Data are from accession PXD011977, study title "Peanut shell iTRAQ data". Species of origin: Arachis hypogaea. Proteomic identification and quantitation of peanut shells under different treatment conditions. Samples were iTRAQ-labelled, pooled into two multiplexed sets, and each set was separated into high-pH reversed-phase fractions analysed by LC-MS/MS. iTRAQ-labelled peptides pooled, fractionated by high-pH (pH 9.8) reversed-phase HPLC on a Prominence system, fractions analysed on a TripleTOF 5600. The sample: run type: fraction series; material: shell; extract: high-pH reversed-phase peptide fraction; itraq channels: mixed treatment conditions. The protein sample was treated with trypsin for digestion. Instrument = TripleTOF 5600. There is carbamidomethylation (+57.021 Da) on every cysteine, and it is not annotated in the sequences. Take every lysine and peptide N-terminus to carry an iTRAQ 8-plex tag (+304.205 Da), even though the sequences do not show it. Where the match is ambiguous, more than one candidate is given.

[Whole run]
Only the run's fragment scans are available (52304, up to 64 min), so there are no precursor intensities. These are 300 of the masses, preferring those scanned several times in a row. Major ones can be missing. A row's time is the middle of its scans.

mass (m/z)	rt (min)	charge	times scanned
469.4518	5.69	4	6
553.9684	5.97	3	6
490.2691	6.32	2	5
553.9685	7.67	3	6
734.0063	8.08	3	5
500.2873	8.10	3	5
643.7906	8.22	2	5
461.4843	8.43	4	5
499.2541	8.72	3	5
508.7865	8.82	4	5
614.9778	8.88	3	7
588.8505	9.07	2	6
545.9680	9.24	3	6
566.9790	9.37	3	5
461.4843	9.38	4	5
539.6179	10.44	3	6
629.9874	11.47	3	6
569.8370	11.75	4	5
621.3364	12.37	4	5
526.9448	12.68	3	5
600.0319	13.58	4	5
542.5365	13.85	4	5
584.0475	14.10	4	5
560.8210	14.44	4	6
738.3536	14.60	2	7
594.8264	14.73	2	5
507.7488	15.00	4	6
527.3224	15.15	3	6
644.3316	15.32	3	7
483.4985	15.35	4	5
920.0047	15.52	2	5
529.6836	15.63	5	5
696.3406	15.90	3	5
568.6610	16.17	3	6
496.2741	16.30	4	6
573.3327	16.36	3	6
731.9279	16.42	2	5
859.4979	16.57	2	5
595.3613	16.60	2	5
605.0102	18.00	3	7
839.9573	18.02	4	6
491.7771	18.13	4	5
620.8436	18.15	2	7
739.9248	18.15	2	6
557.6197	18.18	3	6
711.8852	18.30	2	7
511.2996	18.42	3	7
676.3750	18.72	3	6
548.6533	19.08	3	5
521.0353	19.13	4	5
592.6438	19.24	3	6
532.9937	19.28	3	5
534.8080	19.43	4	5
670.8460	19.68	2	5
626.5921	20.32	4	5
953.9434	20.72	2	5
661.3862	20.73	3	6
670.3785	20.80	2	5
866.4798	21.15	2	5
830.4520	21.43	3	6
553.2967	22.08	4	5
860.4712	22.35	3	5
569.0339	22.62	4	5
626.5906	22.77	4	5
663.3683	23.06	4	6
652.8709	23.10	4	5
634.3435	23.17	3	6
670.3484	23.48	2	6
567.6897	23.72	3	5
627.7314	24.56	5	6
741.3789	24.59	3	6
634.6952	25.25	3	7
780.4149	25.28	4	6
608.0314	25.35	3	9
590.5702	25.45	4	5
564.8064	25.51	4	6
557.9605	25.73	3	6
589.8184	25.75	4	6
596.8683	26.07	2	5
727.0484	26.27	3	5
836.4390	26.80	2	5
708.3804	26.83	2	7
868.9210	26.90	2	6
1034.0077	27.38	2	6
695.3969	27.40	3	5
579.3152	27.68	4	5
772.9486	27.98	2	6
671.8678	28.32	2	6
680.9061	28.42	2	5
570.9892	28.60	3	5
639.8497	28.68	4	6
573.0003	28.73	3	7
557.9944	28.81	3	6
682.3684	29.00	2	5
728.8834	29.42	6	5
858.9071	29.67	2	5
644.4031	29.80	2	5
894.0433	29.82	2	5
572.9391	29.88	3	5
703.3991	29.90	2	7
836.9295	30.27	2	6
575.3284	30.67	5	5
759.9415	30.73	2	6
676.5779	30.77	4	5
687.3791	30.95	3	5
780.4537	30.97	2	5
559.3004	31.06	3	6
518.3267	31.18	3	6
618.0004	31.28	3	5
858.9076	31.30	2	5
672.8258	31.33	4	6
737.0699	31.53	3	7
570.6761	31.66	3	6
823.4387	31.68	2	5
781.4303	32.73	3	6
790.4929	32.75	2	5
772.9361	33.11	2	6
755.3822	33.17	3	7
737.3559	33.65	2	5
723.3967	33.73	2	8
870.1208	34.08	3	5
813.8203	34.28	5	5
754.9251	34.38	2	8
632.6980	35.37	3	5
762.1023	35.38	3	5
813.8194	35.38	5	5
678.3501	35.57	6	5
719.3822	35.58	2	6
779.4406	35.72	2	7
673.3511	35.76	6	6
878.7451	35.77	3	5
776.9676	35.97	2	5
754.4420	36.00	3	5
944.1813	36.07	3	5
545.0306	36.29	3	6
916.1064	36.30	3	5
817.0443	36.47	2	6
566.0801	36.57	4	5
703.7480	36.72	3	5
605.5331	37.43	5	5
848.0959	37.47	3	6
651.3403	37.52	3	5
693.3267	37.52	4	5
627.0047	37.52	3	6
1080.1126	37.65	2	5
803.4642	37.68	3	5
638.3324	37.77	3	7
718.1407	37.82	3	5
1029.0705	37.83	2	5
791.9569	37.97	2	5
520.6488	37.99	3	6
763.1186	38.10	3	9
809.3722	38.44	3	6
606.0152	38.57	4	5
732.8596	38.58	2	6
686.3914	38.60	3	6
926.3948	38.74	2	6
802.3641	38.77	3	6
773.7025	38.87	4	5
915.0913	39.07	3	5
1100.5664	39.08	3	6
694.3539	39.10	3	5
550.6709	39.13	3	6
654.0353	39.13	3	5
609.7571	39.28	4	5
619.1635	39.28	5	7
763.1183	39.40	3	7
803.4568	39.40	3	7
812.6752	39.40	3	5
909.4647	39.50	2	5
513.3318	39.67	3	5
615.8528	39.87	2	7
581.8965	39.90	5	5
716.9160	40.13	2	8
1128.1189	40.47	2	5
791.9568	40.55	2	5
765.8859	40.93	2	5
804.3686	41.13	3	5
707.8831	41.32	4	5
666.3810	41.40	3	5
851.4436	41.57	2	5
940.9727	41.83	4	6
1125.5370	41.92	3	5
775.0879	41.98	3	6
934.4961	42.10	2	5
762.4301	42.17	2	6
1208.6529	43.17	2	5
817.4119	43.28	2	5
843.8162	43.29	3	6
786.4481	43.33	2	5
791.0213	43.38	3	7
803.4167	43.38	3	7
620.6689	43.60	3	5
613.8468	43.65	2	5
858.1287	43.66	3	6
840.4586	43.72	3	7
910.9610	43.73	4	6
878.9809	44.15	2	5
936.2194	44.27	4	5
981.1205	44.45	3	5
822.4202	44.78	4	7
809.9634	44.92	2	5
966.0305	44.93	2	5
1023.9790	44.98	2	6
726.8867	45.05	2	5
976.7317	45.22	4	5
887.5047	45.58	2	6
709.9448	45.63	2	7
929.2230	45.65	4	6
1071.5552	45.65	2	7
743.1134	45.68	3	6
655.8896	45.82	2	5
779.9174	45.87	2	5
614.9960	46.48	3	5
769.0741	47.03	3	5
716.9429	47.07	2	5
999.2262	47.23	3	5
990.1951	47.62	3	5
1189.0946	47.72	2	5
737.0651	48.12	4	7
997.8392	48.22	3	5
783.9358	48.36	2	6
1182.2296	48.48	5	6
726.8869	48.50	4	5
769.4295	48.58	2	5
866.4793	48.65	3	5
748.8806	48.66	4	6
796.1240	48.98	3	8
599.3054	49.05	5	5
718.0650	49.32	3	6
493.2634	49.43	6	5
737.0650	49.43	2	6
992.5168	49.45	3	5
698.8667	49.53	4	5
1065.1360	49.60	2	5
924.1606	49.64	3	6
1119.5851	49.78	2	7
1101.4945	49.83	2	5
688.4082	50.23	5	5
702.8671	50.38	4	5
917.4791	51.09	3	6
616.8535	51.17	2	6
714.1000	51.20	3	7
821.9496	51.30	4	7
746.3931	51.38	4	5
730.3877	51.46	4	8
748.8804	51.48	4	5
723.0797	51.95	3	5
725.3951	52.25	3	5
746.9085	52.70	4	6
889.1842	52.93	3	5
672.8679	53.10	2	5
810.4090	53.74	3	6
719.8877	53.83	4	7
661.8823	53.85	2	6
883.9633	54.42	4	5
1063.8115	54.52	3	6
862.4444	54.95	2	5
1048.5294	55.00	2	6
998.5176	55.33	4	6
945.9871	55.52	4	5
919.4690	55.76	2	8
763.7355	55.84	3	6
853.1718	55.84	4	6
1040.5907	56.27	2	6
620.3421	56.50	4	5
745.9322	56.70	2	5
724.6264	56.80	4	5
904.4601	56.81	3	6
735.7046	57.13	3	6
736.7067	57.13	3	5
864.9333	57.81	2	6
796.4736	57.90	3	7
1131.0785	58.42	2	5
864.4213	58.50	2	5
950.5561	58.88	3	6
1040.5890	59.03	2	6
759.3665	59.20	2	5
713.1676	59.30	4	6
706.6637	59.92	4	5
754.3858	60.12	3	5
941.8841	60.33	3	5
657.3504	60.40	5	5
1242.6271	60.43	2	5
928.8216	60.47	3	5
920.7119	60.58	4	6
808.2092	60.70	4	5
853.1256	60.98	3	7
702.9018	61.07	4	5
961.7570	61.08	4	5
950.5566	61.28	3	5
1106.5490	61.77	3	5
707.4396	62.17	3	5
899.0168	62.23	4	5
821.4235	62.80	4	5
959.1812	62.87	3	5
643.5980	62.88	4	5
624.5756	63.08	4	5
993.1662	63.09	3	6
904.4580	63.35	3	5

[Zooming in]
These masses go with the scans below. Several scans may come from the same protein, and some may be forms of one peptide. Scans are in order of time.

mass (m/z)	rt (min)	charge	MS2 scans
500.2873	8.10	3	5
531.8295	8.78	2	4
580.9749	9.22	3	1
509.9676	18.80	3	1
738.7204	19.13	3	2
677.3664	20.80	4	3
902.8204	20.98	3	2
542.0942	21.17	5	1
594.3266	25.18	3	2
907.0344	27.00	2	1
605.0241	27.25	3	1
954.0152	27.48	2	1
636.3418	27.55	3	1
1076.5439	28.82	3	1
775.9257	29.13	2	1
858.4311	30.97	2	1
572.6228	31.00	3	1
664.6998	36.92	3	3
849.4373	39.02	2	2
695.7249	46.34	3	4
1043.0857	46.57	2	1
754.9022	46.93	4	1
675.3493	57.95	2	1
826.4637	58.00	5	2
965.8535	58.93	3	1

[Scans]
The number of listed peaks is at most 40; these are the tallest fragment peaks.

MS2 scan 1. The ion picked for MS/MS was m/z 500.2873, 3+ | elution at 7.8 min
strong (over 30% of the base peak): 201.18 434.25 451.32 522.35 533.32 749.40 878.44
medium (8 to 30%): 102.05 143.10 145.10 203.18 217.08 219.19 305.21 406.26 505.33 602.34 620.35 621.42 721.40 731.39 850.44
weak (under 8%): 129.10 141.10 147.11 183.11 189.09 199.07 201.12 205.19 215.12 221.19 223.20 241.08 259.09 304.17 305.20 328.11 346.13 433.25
Proposed sequence: EVSEEVAK
Estimated probability: 99%
Source protein: 60S acidic ribosomal protein P0 (Ahy_B06g085769, A0A444YVI6)
Ions assigned:
| m/z | ion |
|---|---|
| 102.05 | imm E |
| 189.09 | internal-SE-CO |
| 199.07 | internal-SE-H2O |
| 217.08 | internal-SE |
| 241.08 | internal-EE-H2O |
| 259.09 | internal-EE |
| 305.21 | whole tag |
| 328.11 | internal-SEE-H2O |
| 346.13 | internal-SEE |
| 406.26 | a(1) |
| 434.25 | b(1) |
| 451.32 | y(1) |
| 505.33 | a(2) |
| 522.35 | y(2) |
| 533.32 | b(2) |
| 602.34 | b(3)-H2O |
| 620.35 | b(3) |
| 621.42 | y(3) |
| 721.40 | a(4) |
| 731.39 | b(4)-H2O |
| 749.40 | b(4) |
| 850.44 | a(5) |
| 878.44 | b(5) |

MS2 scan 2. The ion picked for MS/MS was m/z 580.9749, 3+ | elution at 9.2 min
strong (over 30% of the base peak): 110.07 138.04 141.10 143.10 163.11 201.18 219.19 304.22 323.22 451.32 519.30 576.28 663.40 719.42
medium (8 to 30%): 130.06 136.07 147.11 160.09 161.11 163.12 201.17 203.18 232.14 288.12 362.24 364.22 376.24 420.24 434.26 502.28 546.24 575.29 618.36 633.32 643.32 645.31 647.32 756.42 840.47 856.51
Proposed sequence: no confident match

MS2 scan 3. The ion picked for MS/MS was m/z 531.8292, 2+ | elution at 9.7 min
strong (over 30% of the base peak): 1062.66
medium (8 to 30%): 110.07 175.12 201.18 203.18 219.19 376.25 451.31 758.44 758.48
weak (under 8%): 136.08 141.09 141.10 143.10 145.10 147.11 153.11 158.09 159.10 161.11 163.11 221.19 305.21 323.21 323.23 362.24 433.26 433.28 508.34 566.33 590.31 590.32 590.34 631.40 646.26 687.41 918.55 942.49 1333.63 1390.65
Proposed sequence: AGVVASVR
Estimated probability: 90%
Source protein: Fe2OG dioxygenase domain-containing protein (Ahy_A05g022040, A0A445CZF8)
Ions assigned:
| m/z | ion |
|---|---|
| 158.09 | y(1)-NH3 |
| 175.12 | y(1) |
| 305.21 | whole tag |
| 376.25 | b(1) |
| 433.28 | b(2) |
| 631.40 | b(4) |
| 687.41 | y(7) |

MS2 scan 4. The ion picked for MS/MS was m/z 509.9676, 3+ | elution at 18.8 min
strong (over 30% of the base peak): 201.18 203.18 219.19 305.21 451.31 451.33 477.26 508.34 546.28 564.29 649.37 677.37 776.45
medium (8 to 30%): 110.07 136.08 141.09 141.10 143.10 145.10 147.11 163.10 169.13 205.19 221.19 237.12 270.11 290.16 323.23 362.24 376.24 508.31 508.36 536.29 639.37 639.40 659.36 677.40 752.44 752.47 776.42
Proposed sequence: GDSIVLMGK
Estimated probability: 99%
Source protein: 60S acidic ribosomal protein P0 (Ahy_B06g085769, A0A444YVI6)
Ions assigned:
| m/z | ion |
|---|---|
| 305.21 | whole tag |
| 451.33 | y(1) |
| 477.26 | b(2) |
| 508.34 | y(2) |
| 536.29 | a(3) |
| 546.28 | b(3)-H2O |
| 564.29 | b(3) |
| 639.37 | y(3) |
| 659.36 | b(4)-H2O |
| 677.37 | b(4) |
| 752.47 | y(4) |
| 776.45 | b(5) |

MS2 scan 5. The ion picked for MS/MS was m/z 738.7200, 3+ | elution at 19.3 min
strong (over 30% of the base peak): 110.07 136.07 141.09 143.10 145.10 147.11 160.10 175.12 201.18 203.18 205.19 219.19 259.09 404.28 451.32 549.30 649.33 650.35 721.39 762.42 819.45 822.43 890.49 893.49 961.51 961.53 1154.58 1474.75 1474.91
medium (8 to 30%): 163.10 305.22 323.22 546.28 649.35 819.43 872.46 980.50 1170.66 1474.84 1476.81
Proposed sequence: SQEIGAAVSSSATATTSSVR
Estimated probability: 99%
Source protein: BSD domain-containing protein (Ahy_B05g076862, A0A444Z417)
Ions assigned:
| m/z | ion |
|---|---|
| 175.12 | y(1) |
| 549.30 | y(5) |
| 649.35 | b(3) |
| 650.35 | y(6) |
| 721.39 | y(7) |
| 762.42 | b(4) |
| 819.45 | b(5) |
| 822.43 | y(8) |
| 872.46 | b(6)-H2O |
| 890.49 | b(6) |
| 961.53 | b(7) |
| 980.50 | y(10) |
| 1154.58 | y(12) |

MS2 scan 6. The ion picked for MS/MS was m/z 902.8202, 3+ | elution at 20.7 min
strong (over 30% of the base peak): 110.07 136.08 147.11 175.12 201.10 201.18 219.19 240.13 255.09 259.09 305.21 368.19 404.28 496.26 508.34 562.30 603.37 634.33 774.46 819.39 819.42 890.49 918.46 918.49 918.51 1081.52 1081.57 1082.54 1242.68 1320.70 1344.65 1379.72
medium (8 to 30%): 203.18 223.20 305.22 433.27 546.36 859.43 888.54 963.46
Proposed sequence: EQGAEVYPAAQQMLIHQGK
Estimated probability: 90%
Source protein: DNA repair protein RAD23 (Ahy_A04g017094, A0A445D9W3)
Ions assigned:
| m/z | ion |
|---|---|
| 110.07 | imm H |
| 136.08 | imm Y |
| 240.13 | internal-PAA |
| 496.26 | internal-PAAQQ |
| 508.34 | y(2) |
| 819.42 | b(5) |
| 890.49 | a(6) |
| 918.49 | b(6) |
| 1081.57 | b(7) |
| 1320.70 | b(10) |

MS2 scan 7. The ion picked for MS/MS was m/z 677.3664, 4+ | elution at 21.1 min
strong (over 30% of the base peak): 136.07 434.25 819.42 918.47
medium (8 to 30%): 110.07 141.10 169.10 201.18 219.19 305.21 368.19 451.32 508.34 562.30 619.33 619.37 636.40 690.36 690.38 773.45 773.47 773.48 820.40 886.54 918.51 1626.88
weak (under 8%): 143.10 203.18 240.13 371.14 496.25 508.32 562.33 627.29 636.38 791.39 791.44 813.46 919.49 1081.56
The same neutral mass as scan 6, in a different charge state and at about the same time. Shared peaks include scan 6's b(5), b(6), b(7) and y(2).
Proposed sequence: EQGAEVYPAAQQMLIHQGK
Estimated probability: 99%
Source protein: DNA repair protein RAD23 (Ahy_A04g017094, A0A445D9W3)
Ions assigned:
| m/z | ion |
|---|---|
| 110.07 | imm H |
| 136.07 | imm Y |
| 169.10 | internal-PA |
| 240.13 | internal-PAA |
| 368.19 | internal-PAAQ |
| 434.25 | b(1) |
| 451.32 | y(1) |
| 496.25 | internal-PAAQQ |
| 508.34 | y(2) |
| 562.30 | b(2) |
| 619.33 | b(3) |
| 619.37 | y(3)-NH3 |
| 627.29 | internal-PAAQQM |
| 636.40 | y(3) |
| 690.38 | b(4) |
| 773.45 | y(4) |
| 813.46 | y(12)(2+) |
| 819.42 | b(5) |
| 886.54 | y(5) |
| 918.47 | b(6) |
| 1081.56 | b(7) |

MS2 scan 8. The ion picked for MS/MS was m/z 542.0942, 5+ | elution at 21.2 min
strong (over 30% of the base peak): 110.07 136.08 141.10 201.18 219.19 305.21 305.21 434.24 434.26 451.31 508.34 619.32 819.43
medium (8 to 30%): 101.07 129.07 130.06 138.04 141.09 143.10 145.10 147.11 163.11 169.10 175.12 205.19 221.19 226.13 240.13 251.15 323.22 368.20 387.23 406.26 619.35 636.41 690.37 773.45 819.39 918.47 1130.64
The same neutral mass as scan 7, in a different charge state and at about the same time. The peaks in common include that scan's b(3), b(4), b(5), b(6), y(1), y(2), y(3) and y(4).
Proposed sequence: EQGAEVYPAAQQMLIHQGK
Estimated probability: 99%
Source protein: DNA repair protein RAD23 (Ahy_A04g017094, A0A445D9W3)
Ions assigned:
| m/z | ion |
|---|---|
| 101.07 | imm Q |
| 110.07 | imm H |
| 129.07 | internal-GA |
| 136.08 | imm Y |
| 141.10 | internal-PA-CO |
| 169.10 | internal-PA |
| 251.15 | internal-IH |
| 305.21 | whole tag |
| 387.23 | y(4)(2+) |
| 406.26 | a(1) |
| 434.26 | b(1) |
| 451.31 | y(1) |
| 508.34 | y(2) |
| 619.32 | b(3) |
| 636.41 | y(3) |
| 690.37 | b(4) |
| 773.45 | y(4) |
| 819.43 | b(5) |
| 918.47 | b(6) |

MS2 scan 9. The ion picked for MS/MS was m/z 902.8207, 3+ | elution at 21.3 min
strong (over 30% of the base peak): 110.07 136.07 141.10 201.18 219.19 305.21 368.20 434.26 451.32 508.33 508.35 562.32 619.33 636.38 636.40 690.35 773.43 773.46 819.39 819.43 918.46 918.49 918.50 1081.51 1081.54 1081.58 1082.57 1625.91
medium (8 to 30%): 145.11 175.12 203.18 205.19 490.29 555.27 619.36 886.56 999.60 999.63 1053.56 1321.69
Same precursor as scan 6. Recurring here: scan 6's b(5), b(6) and y(2).
Proposed sequence: EQGAEVYPAAQQMLIHQGK
Estimated probability: 99%
Source protein: DNA repair protein RAD23 (Ahy_A04g017094, A0A445D9W3)
Ions assigned:
| m/z | ion |
|---|---|
| 110.07 | imm H |
| 136.07 | imm Y |
| 368.20 | internal-PAAQ |
| 434.26 | b(1) |
| 451.32 | y(1) |
| 508.35 | y(2) |
| 562.32 | b(2) |
| 619.33 | b(3) |
| 619.36 | y(3)-NH3 |
| 636.40 | y(3) |
| 773.46 | y(4) |
| 819.43 | b(5) |
| 918.49 | b(6) |
| 999.63 | y(6) |
| 1081.54 | b(7) |
| 1625.91 | y(12) |

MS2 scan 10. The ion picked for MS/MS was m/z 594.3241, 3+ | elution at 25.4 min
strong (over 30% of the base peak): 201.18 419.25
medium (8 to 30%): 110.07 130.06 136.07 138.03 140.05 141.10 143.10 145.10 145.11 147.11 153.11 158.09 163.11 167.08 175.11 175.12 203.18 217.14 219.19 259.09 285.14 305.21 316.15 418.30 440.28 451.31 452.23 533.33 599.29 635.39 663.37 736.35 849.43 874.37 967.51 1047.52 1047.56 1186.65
Proposed sequence: NPFAPTLHFNYR
Estimated probability: 90%
Source protein: coproporphyrinogen oxidase (Ahy_B07g088937, A0A444YFW7)
Ions assigned:
| m/z | ion |
|---|---|
| 110.07 | imm H |
| 136.07 | imm Y |
| 158.09 | y(1)-NH3 |
| 175.12 | y(1) |
| 305.21 | whole tag |
| 419.25 | b(1) |
| 452.23 | y(3) |
| 599.29 | y(4) |
| 635.39 | a(3) |
| 663.37 | b(3) |
| 736.35 | y(5) |
| 849.43 | y(6) |
| 1047.52 | y(8) |

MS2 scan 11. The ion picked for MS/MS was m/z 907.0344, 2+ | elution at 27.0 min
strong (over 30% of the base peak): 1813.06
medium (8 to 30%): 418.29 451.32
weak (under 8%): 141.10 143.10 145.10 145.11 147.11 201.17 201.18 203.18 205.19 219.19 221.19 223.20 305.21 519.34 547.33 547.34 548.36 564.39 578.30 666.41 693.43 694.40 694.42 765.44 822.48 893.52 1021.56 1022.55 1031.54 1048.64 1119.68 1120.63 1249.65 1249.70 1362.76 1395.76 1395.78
Proposed sequence: IEFAGAQVEIK
Estimated probability: 99%
Source protein: RRM domain-containing protein (Ahy_B05g074493, A0A444YZ31)
Ions assigned:
| m/z | ion |
|---|---|
| 305.21 | whole tag |
| 418.29 | b(1) |
| 451.32 | y(1) |
| 519.34 | a(2) |
| 547.34 | b(2) |
| 564.39 | y(2) |
| 666.41 | a(3) |
| 693.43 | y(3) |
| 694.40 | b(3) |
| 765.44 | b(4) |
| 822.48 | b(5) |
| 893.52 | b(6) |
| 1021.56 | b(7) |
| 1048.64 | y(7) |
| 1119.68 | y(8) |
| 1120.63 | b(8) |
| 1249.70 | y(9)-NH3 |
| 1362.76 | b(10) |
| 1395.78 | y(10) |

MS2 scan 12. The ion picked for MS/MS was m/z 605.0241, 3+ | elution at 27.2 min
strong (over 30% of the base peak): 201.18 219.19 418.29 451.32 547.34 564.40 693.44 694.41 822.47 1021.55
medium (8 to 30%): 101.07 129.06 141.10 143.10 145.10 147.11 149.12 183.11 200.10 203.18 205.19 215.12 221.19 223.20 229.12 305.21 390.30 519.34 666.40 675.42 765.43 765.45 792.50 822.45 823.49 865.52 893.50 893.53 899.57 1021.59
The same neutral mass as scan 11, in a different charge state and at about the same time. Shared peaks include that scan's b(3), b(4), b(5), b(6), b(7), y(1), y(2) and y(3).
Proposed sequence: IEFAGAQVEIK
Estimated probability: 99%
Source protein: RRM domain-containing protein (Ahy_B05g074493, A0A444YZ31)
Ions assigned:
| m/z | ion |
|---|---|
| 101.07 | imm Q |
| 129.06 | internal-AG |
| 200.10 | internal-AQ |
| 229.12 | internal-VE |
| 305.21 | whole tag |
| 390.30 | a(1) |
| 418.29 | b(1) |
| 451.32 | y(1) |
| 519.34 | a(2) |
| 547.34 | b(2) |
| 564.40 | y(2) |
| 666.40 | a(3) |
| 693.44 | y(3) |
| 694.41 | b(3) |
| 765.45 | b(4) |
| 792.50 | y(4) |
| 822.47 | b(5) |
| 893.50 | b(6) |
| 1021.55 | b(7) |

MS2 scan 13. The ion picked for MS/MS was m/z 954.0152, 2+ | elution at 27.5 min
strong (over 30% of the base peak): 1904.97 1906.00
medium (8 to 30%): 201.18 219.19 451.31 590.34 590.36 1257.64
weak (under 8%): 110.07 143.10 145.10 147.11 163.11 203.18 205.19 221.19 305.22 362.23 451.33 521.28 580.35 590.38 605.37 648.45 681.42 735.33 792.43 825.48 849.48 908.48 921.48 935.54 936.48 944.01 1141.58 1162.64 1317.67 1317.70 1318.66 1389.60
Proposed sequence: GLDPYAYGWEK
Estimated probability: 90%
Source protein: Lysine--tRNA ligase (Ahy_B09g095340, A0A444XEC1)
Ions assigned:
| m/z | ion |
|---|---|
| 362.23 | b(1) |
| 451.31 | y(1) |
| 580.35 | y(2) |
| 590.34 | b(3) |
| 921.48 | b(6) |
| 1141.58 | b(8) |
| 1317.67 | y(8) |

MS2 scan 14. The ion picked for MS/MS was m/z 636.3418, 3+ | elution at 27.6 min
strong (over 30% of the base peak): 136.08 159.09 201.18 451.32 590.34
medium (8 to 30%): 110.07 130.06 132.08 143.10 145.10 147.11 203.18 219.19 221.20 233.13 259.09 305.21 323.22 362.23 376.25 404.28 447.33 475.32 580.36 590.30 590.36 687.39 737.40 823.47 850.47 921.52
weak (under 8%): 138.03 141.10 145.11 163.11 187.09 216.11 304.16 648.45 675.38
The same neutral mass as scan 13, at another charge and at about the same time. Shared peaks include scan 13's b(1), b(3), y(1) and y(2).
Proposed sequence: GLDPYAYGWEK
Estimated probability: 99%
Source protein: Lysine--tRNA ligase (Ahy_B09g095340, A0A444XEC1)
Ions assigned:
| m/z | ion |
|---|---|
| 136.08 | imm Y |
| 159.09 | imm W |
| 305.21 | whole tag |
| 362.23 | b(1) |
| 447.33 | a(2) |
| 451.32 | y(1) |
| 475.32 | b(2) |
| 580.36 | y(2) |
| 590.34 | b(3) |
| 687.39 | b(4) |
| 823.47 | y(4) |
| 850.47 | b(5) |
| 921.52 | b(6) |

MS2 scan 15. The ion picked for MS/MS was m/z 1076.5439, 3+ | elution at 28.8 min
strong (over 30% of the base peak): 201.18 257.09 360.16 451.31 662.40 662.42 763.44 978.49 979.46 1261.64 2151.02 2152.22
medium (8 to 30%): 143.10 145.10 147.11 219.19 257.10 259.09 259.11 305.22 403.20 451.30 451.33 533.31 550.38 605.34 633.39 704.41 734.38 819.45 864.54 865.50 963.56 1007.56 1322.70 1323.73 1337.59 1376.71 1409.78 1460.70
Proposed sequence: SLQANCPSVGGDTNLSPFDVTTPNK
Estimated probability: 90%
Source protein: Cationic peroxidase 1 (PNC1, P22195)
Ions assigned:
| m/z | ion |
|---|---|
| 451.31 | y(1) |
| 633.39 | b(3) |
| 662.42 | y(3) |
| 978.49 | b(6) |
| 1261.64 | b(9) |
| 1409.78 | y(10) |

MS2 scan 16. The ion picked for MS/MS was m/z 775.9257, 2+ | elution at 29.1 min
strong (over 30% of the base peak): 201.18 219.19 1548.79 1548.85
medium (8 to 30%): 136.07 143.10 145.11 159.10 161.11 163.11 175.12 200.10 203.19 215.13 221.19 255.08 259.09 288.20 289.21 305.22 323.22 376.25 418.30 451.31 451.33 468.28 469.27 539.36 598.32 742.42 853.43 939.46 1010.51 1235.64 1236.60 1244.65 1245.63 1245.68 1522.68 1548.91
Proposed sequence: no peptide assigned

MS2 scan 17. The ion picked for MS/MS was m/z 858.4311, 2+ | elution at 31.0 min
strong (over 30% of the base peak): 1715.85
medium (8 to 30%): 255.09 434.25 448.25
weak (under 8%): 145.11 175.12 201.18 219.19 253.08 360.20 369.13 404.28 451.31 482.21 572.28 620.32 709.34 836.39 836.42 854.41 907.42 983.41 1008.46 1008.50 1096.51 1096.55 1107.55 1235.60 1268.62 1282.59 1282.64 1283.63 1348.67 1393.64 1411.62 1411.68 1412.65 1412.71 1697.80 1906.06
Proposed sequence: EWLESGFDSVSR
Estimated probability: 90%
Source protein: Uncharacterized protein (Ahy_A06g030366, A0A445CW74)
Ions assigned:
| m/z | ion |
|---|---|
| 175.12 | y(1) |
| 434.25 | b(1) |
| 448.25 | y(4) |
| 620.32 | b(2) |
| 836.39 | y(8)-H2O |
| 854.41 | y(8) |
| 1096.51 | y(10) |
| 1268.62 | b(8) |
| 1282.59 | y(11) |
| 1715.85 | prec |

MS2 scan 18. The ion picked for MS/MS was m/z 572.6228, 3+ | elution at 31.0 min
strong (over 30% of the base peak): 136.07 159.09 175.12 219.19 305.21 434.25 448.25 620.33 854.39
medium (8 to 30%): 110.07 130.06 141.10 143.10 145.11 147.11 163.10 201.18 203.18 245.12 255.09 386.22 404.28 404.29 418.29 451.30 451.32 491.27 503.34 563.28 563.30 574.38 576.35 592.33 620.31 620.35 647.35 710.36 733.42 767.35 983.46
Same neutral mass as scan 17, in a different charge state and at about the same time. Recurring here: scan 17's b(1), b(2), y(1), y(4) and y(8).
Proposed sequence: EWLESGFDSVSR
Estimated probability: 99%
Source protein: Uncharacterized protein (Ahy_A06g030366, A0A445CW74)
Ions assigned:
| m/z | ion |
|---|---|
| 159.09 | imm W |
| 175.12 | y(1) |
| 245.12 | y(2)-NH3 |
| 305.21 | whole tag |
| 434.25 | b(1) |
| 448.25 | y(4) |
| 563.28 | y(5) |
| 592.33 | a(2) |
| 620.33 | b(2) |
| 710.36 | y(6) |
| 733.42 | b(3) |
| 767.35 | y(7) |
| 854.39 | y(8) |
| 983.46 | y(9) |

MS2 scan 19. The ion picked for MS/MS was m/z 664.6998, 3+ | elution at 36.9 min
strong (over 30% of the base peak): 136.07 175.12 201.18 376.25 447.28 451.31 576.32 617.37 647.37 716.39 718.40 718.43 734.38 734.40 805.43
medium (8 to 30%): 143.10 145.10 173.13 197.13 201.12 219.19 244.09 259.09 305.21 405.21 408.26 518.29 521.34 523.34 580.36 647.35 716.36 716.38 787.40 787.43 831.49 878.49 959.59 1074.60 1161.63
Proposed sequence: AAEASALDQITVLTER
Estimated probability: 99%
Source protein: WEB family protein (Ahy_A01g004563, A0A445EWH1)
Ions assigned:
| m/z | ion |
|---|---|
| 175.12 | y(1) |
| 305.21 | whole tag |
| 376.25 | b(1) |
| 405.21 | y(3) |
| 447.28 | b(2) |
| 518.29 | y(4) |
| 576.32 | b(3) |
| 617.37 | y(5) |
| 647.37 | b(4) |
| 716.39 | b(5)-H2O |
| 718.40 | y(6) |
| 734.40 | b(5) |
| 787.43 | b(6)-H2O |
| 805.43 | b(6) |
| 831.49 | y(7) |

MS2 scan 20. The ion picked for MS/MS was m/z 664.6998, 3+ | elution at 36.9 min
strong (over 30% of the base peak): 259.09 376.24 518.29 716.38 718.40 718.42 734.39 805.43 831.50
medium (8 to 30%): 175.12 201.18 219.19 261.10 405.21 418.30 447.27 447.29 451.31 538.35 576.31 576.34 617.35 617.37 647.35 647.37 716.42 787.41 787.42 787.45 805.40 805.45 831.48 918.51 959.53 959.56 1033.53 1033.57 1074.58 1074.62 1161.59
The same precursor as scan 19 and at about the same time. Shared peaks include scan 19's b(5), b(6), y(1), y(3), y(4), y(5), y(6) and y(7).
Proposed sequence: AAEASALDQITVLTER
Estimated probability: 99%
Source protein: WEB family protein (Ahy_A01g004563, A0A445EWH1)
Ions assigned:
| m/z | ion |
|---|---|
| 175.12 | y(1) |
| 405.21 | y(3) |
| 447.29 | b(2) |
| 518.29 | y(4) |
| 576.34 | b(3) |
| 617.37 | y(5) |
| 647.37 | b(4) |
| 716.38 | b(5)-H2O |
| 718.40 | y(6) |
| 734.39 | b(5) |
| 787.42 | b(6)-H2O |
| 805.43 | b(6) |
| 831.50 | y(7) |
| 918.51 | b(7) |
| 959.56 | y(8) |
| 1074.58 | y(9) |
| 1161.59 | b(9) |

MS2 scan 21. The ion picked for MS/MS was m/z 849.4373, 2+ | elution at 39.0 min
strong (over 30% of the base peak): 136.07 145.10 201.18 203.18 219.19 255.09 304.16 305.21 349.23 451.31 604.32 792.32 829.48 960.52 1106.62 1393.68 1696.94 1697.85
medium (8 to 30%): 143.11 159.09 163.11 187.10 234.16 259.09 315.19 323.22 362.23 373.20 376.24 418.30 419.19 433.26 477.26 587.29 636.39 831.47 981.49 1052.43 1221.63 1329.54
Proposed sequence: GN(deam)DFELIPFGAGR
Estimated probability: 60%
Source protein: Uncharacterized protein (Ahy_A03g013991, A0A445DWN4), if the peptide is right
Ions assigned:
| m/z | ion |
|---|---|
| 362.23 | b(1) |
| 477.26 | b(2) |
| 587.29 | y(6)-NH3 |
| 604.32 | y(6) |
| 981.49 | b(6) |
| 1106.62 | y(10) |
| 1221.63 | y(11) |

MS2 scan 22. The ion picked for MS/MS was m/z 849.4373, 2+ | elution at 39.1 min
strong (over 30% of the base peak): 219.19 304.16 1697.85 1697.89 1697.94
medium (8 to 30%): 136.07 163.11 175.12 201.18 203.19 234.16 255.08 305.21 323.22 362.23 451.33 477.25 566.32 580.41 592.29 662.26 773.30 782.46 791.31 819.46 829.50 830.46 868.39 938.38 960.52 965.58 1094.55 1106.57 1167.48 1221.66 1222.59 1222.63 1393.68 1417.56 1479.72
Proposed sequence: GN(deam)DFELIPFGAGR
Estimated probability: 70%
Source protein: Uncharacterized protein (Ahy_A03g013991, A0A445DWN4), if the peptide is right
Ions assigned:
| m/z | ion |
|---|---|
| 175.12 | y(1) |
| 305.21 | whole tag |
| 362.23 | b(1) |
| 477.25 | b(2) |
| 592.29 | b(3) |
| 868.39 | b(5) |
| 1094.55 | b(7) |

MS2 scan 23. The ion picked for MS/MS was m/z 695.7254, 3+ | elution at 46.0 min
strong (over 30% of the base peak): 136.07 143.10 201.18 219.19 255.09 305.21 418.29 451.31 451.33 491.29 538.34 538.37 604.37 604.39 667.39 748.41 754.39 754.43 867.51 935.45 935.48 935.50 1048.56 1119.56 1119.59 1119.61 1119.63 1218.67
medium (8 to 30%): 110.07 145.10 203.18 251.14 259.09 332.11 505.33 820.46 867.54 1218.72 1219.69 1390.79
Proposed sequence: WITDDLAVISESK
Estimated probability: 99%
Source protein: DUF1682 family protein (Ahy_A04g021394, A0A445DKP8)
Ions assigned:
| m/z | ion |
|---|---|
| 332.11 | internal-TDD |
| 491.29 | b(1) |
| 538.34 | y(2) |
| 604.37 | b(2) |
| 667.39 | y(3) |
| 754.43 | y(4) |
| 820.46 | b(4) |
| 867.51 | y(5) |
| 935.48 | b(5) |
| 1048.56 | b(6) |
| 1119.61 | b(7) |
| 1218.67 | b(8) |

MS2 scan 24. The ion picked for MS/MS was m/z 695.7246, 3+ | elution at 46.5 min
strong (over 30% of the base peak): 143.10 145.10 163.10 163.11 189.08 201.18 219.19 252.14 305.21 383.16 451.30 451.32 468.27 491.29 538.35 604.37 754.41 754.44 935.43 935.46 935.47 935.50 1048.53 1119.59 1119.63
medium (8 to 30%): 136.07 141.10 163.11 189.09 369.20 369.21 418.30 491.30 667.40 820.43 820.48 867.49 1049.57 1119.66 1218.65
The same precursor as scan 23. Recurring here: that scan's b(1), b(2), b(5), b(7), b(8), y(2), y(3) and y(5).
Proposed sequence: WITDDLAVISESK
Estimated probability: 99%
Source protein: DUF1682 family protein (Ahy_A04g021394, A0A445DKP8)
Ions assigned:
| m/z | ion |
|---|---|
| 369.20 | y(4)-NH3(2+) |
| 451.32 | y(1) |
| 491.29 | b(1) |
| 538.35 | y(2) |
| 604.37 | b(2) |
| 667.40 | y(3) |
| 867.49 | y(5) |
| 935.47 | b(5) |
| 1119.59 | b(7) |
| 1218.65 | b(8) |

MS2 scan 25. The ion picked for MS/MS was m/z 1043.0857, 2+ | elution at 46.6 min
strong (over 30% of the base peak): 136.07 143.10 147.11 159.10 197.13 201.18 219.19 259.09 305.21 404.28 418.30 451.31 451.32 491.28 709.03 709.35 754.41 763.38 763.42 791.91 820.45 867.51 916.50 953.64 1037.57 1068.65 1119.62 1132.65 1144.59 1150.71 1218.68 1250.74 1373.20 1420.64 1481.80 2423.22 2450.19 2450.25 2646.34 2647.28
Same neutral mass as scan 23, in a different charge state. Recurring here: that scan's b(4), b(7), b(8) and y(5).
Proposed sequence: WITDDLAVISESK
Estimated probability: 98%
Source protein: DUF1682 family protein (Ahy_A04g021394, A0A445DKP8)
Ions assigned:
| m/z | ion |
|---|---|
| 451.32 | y(1) |
| 820.45 | b(4) |
| 867.51 | y(5) |
| 1119.62 | b(7) |
| 1150.71 | y(8) |
| 1218.68 | b(8) |
| 1481.80 | y(11) |

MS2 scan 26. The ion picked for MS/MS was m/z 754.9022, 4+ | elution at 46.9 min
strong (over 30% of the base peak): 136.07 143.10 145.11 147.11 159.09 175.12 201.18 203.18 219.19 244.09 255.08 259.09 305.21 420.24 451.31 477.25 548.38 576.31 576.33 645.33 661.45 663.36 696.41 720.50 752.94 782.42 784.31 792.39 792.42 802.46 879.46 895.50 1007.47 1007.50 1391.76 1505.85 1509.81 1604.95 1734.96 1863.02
Proposed sequence: DGVSESQFQMVLGEELQDLKR
Estimated probability: 99%
Source protein: Protein argonaute (Ahy_B04g070511, A0A444ZHF6)
Ions assigned:
| m/z | ion |
|---|---|
| 175.12 | y(1) |
| 305.21 | whole tag |
| 420.24 | b(1) |
| 477.25 | b(2) |
| 576.33 | b(3) |
| 663.36 | b(4) |
| 720.50 | y(3) |
| 752.94 | y(10)(2+) |
| 792.39 | b(5) |
| 802.46 | y(11)(2+) |
| 1007.50 | b(7) |
| 1391.76 | y(9) |
| 1734.96 | y(12) |
| 1863.02 | y(13) |

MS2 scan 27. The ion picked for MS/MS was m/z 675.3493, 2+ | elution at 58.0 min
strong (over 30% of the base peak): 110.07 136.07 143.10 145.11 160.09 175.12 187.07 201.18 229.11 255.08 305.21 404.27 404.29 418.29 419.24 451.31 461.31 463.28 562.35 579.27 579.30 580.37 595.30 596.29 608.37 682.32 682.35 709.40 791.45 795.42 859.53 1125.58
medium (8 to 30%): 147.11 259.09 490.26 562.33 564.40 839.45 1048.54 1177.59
Proposed sequence: none found

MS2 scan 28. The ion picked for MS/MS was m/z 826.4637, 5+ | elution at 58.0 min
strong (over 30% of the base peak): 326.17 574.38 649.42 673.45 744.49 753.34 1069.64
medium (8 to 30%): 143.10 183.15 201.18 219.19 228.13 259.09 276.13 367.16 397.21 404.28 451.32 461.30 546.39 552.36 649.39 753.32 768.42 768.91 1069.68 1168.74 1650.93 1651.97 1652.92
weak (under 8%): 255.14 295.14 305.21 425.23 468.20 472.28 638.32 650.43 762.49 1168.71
Proposed sequence: VGLVAPIDVVVPPGNTGLDPSQTSFFQVLNIPTK
Estimated probability: 90%
Source protein: 60S acidic ribosomal protein P0 (Ahy_B06g085769, A0A444YVI6)
Ions assigned:
| m/z | ion |
|---|---|
| 228.13 | internal-QV |
| 276.13 | internal-FQ |
| 305.21 | whole tag |
| 326.17 | internal-PID |
| 404.28 | b(1) |
| 425.23 | internal-PIDV |
| 451.32 | y(1) |
| 461.30 | b(2) |
| 546.39 | a(3) |
| 552.36 | y(2) |
| 574.38 | b(3) |
| 649.42 | y(3) |
| 673.45 | b(4) |
| 744.49 | b(5) |
| 762.49 | y(4) |
| 1069.64 | b(8) |
| 1168.71 | b(9) |

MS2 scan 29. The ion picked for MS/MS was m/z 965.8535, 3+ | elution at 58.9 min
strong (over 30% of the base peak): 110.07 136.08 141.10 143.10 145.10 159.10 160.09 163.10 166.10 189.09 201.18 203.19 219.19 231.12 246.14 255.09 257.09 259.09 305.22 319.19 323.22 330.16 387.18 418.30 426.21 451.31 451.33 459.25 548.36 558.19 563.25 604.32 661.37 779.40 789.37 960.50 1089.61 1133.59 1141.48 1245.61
Proposed sequence: LQDSASQSPWPRMTPTDIQK isolated at M+1
Estimated probability: 15%
Not ruled out: IWKEMSALVERM(ox)CWK (prob. 10%)
Source protein: Uncharacterized protein (Ahy_A06g030366, A0A445CW74), if the peptide is right
Ions assigned (first sequence):
| m/z | ion |
|---|---|
| 418.30 | b(1) |
| 451.33 | y(1) |
| 661.37 | b(3) |
| 1089.61 | y(7)-NH3 |

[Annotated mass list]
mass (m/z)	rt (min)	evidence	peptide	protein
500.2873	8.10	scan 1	EVSEEVAK	60S acidic ribosomal protein P0 (A0A444YVI6)
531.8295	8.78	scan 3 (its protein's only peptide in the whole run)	AGVVASVR	Fe2OG dioxygenase domain-containing protein (A0A445CZF8) (rests on one peptide)
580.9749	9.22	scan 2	unknown	-
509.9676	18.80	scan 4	GDSIVLMGK	60S acidic ribosomal protein P0 (A0A444YVI6)
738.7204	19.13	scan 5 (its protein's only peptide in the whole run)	SQEIGAAVSSSATATTSSVR	BSD domain-containing protein (A0A444Z417) (rests on one peptide)
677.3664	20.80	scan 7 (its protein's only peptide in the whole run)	EQGAEVYPAAQQMLIHQGK	DNA repair protein RAD23 (A0A445D9W3) (rests on one peptide)
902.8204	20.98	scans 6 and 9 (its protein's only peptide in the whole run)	EQGAEVYPAAQQMLIHQGK	DNA repair protein RAD23 (A0A445D9W3) (rests on one peptide)
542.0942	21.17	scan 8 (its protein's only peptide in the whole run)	EQGAEVYPAAQQMLIHQGK	DNA repair protein RAD23 (A0A445D9W3) (rests on one peptide)
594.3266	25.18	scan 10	NPFAPTLHFNYR	coproporphyrinogen oxidase (A0A444YFW7)
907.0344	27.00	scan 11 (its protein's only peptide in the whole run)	IEFAGAQVEIK	RRM domain-containing protein (A0A444YZ31) (rests on one peptide)
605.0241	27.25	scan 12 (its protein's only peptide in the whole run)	IEFAGAQVEIK	RRM domain-containing protein (A0A444YZ31) (rests on one peptide)
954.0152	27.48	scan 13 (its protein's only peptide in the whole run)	GLDPYAYGWEK	Lysine--tRNA ligase (A0A444XEC1) (rests on one peptide)
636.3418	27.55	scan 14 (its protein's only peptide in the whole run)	GLDPYAYGWEK	Lysine--tRNA ligase (A0A444XEC1) (rests on one peptide)
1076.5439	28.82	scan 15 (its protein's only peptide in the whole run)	SLQANCPSVGGDTNLSPFDVTTPNK	PNC1 (rests on one peptide)
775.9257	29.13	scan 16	unknown	-
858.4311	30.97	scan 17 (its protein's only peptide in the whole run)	EWLESGFDSVSR	Uncharacterized protein (A0A445CW74) (rests on one peptide)
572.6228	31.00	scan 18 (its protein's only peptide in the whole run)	EWLESGFDSVSR	Uncharacterized protein (A0A445CW74) (rests on one peptide)
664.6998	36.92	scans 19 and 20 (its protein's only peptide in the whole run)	AAEASALDQITVLTER	WEB family protein (A0A445EWH1) (rests on one peptide)
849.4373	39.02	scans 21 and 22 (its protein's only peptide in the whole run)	GN(deam)DFELIPFGAGR (uncertain)	Uncharacterized protein (A0A445DWN4), if the peptide is right (rests on one peptide)
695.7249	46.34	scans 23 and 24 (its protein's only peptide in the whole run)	WITDDLAVISESK	DUF1682 family protein (A0A445DKP8) (rests on one peptide)
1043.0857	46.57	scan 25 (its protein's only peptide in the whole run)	WITDDLAVISESK	DUF1682 family protein (A0A445DKP8) (rests on one peptide)
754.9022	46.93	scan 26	DGVSESQFQMVLGEELQDLKR	Protein argonaute (A0A444ZHF6)
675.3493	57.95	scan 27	unknown	-
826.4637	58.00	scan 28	VGLVAPIDVVVPPGNTGLDPSQTSFFQVLNIPTK	60S acidic ribosomal protein P0 (A0A444YVI6)
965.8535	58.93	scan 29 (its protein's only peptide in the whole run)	LQDSASQSPWPRMTPTDIQK isolated at M+1 (only a guess)	Uncharacterized protein (A0A445CW74), if the peptide is right (rests on one peptide)

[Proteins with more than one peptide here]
- Scans 1, 4 and 28: 3 peptides of 60S acidic ribosomal protein P0 (Ahy_B06g085769, A0A444YVI6). These scans cover residues 50-58, 100-107 and 116-149 of its 321 residues.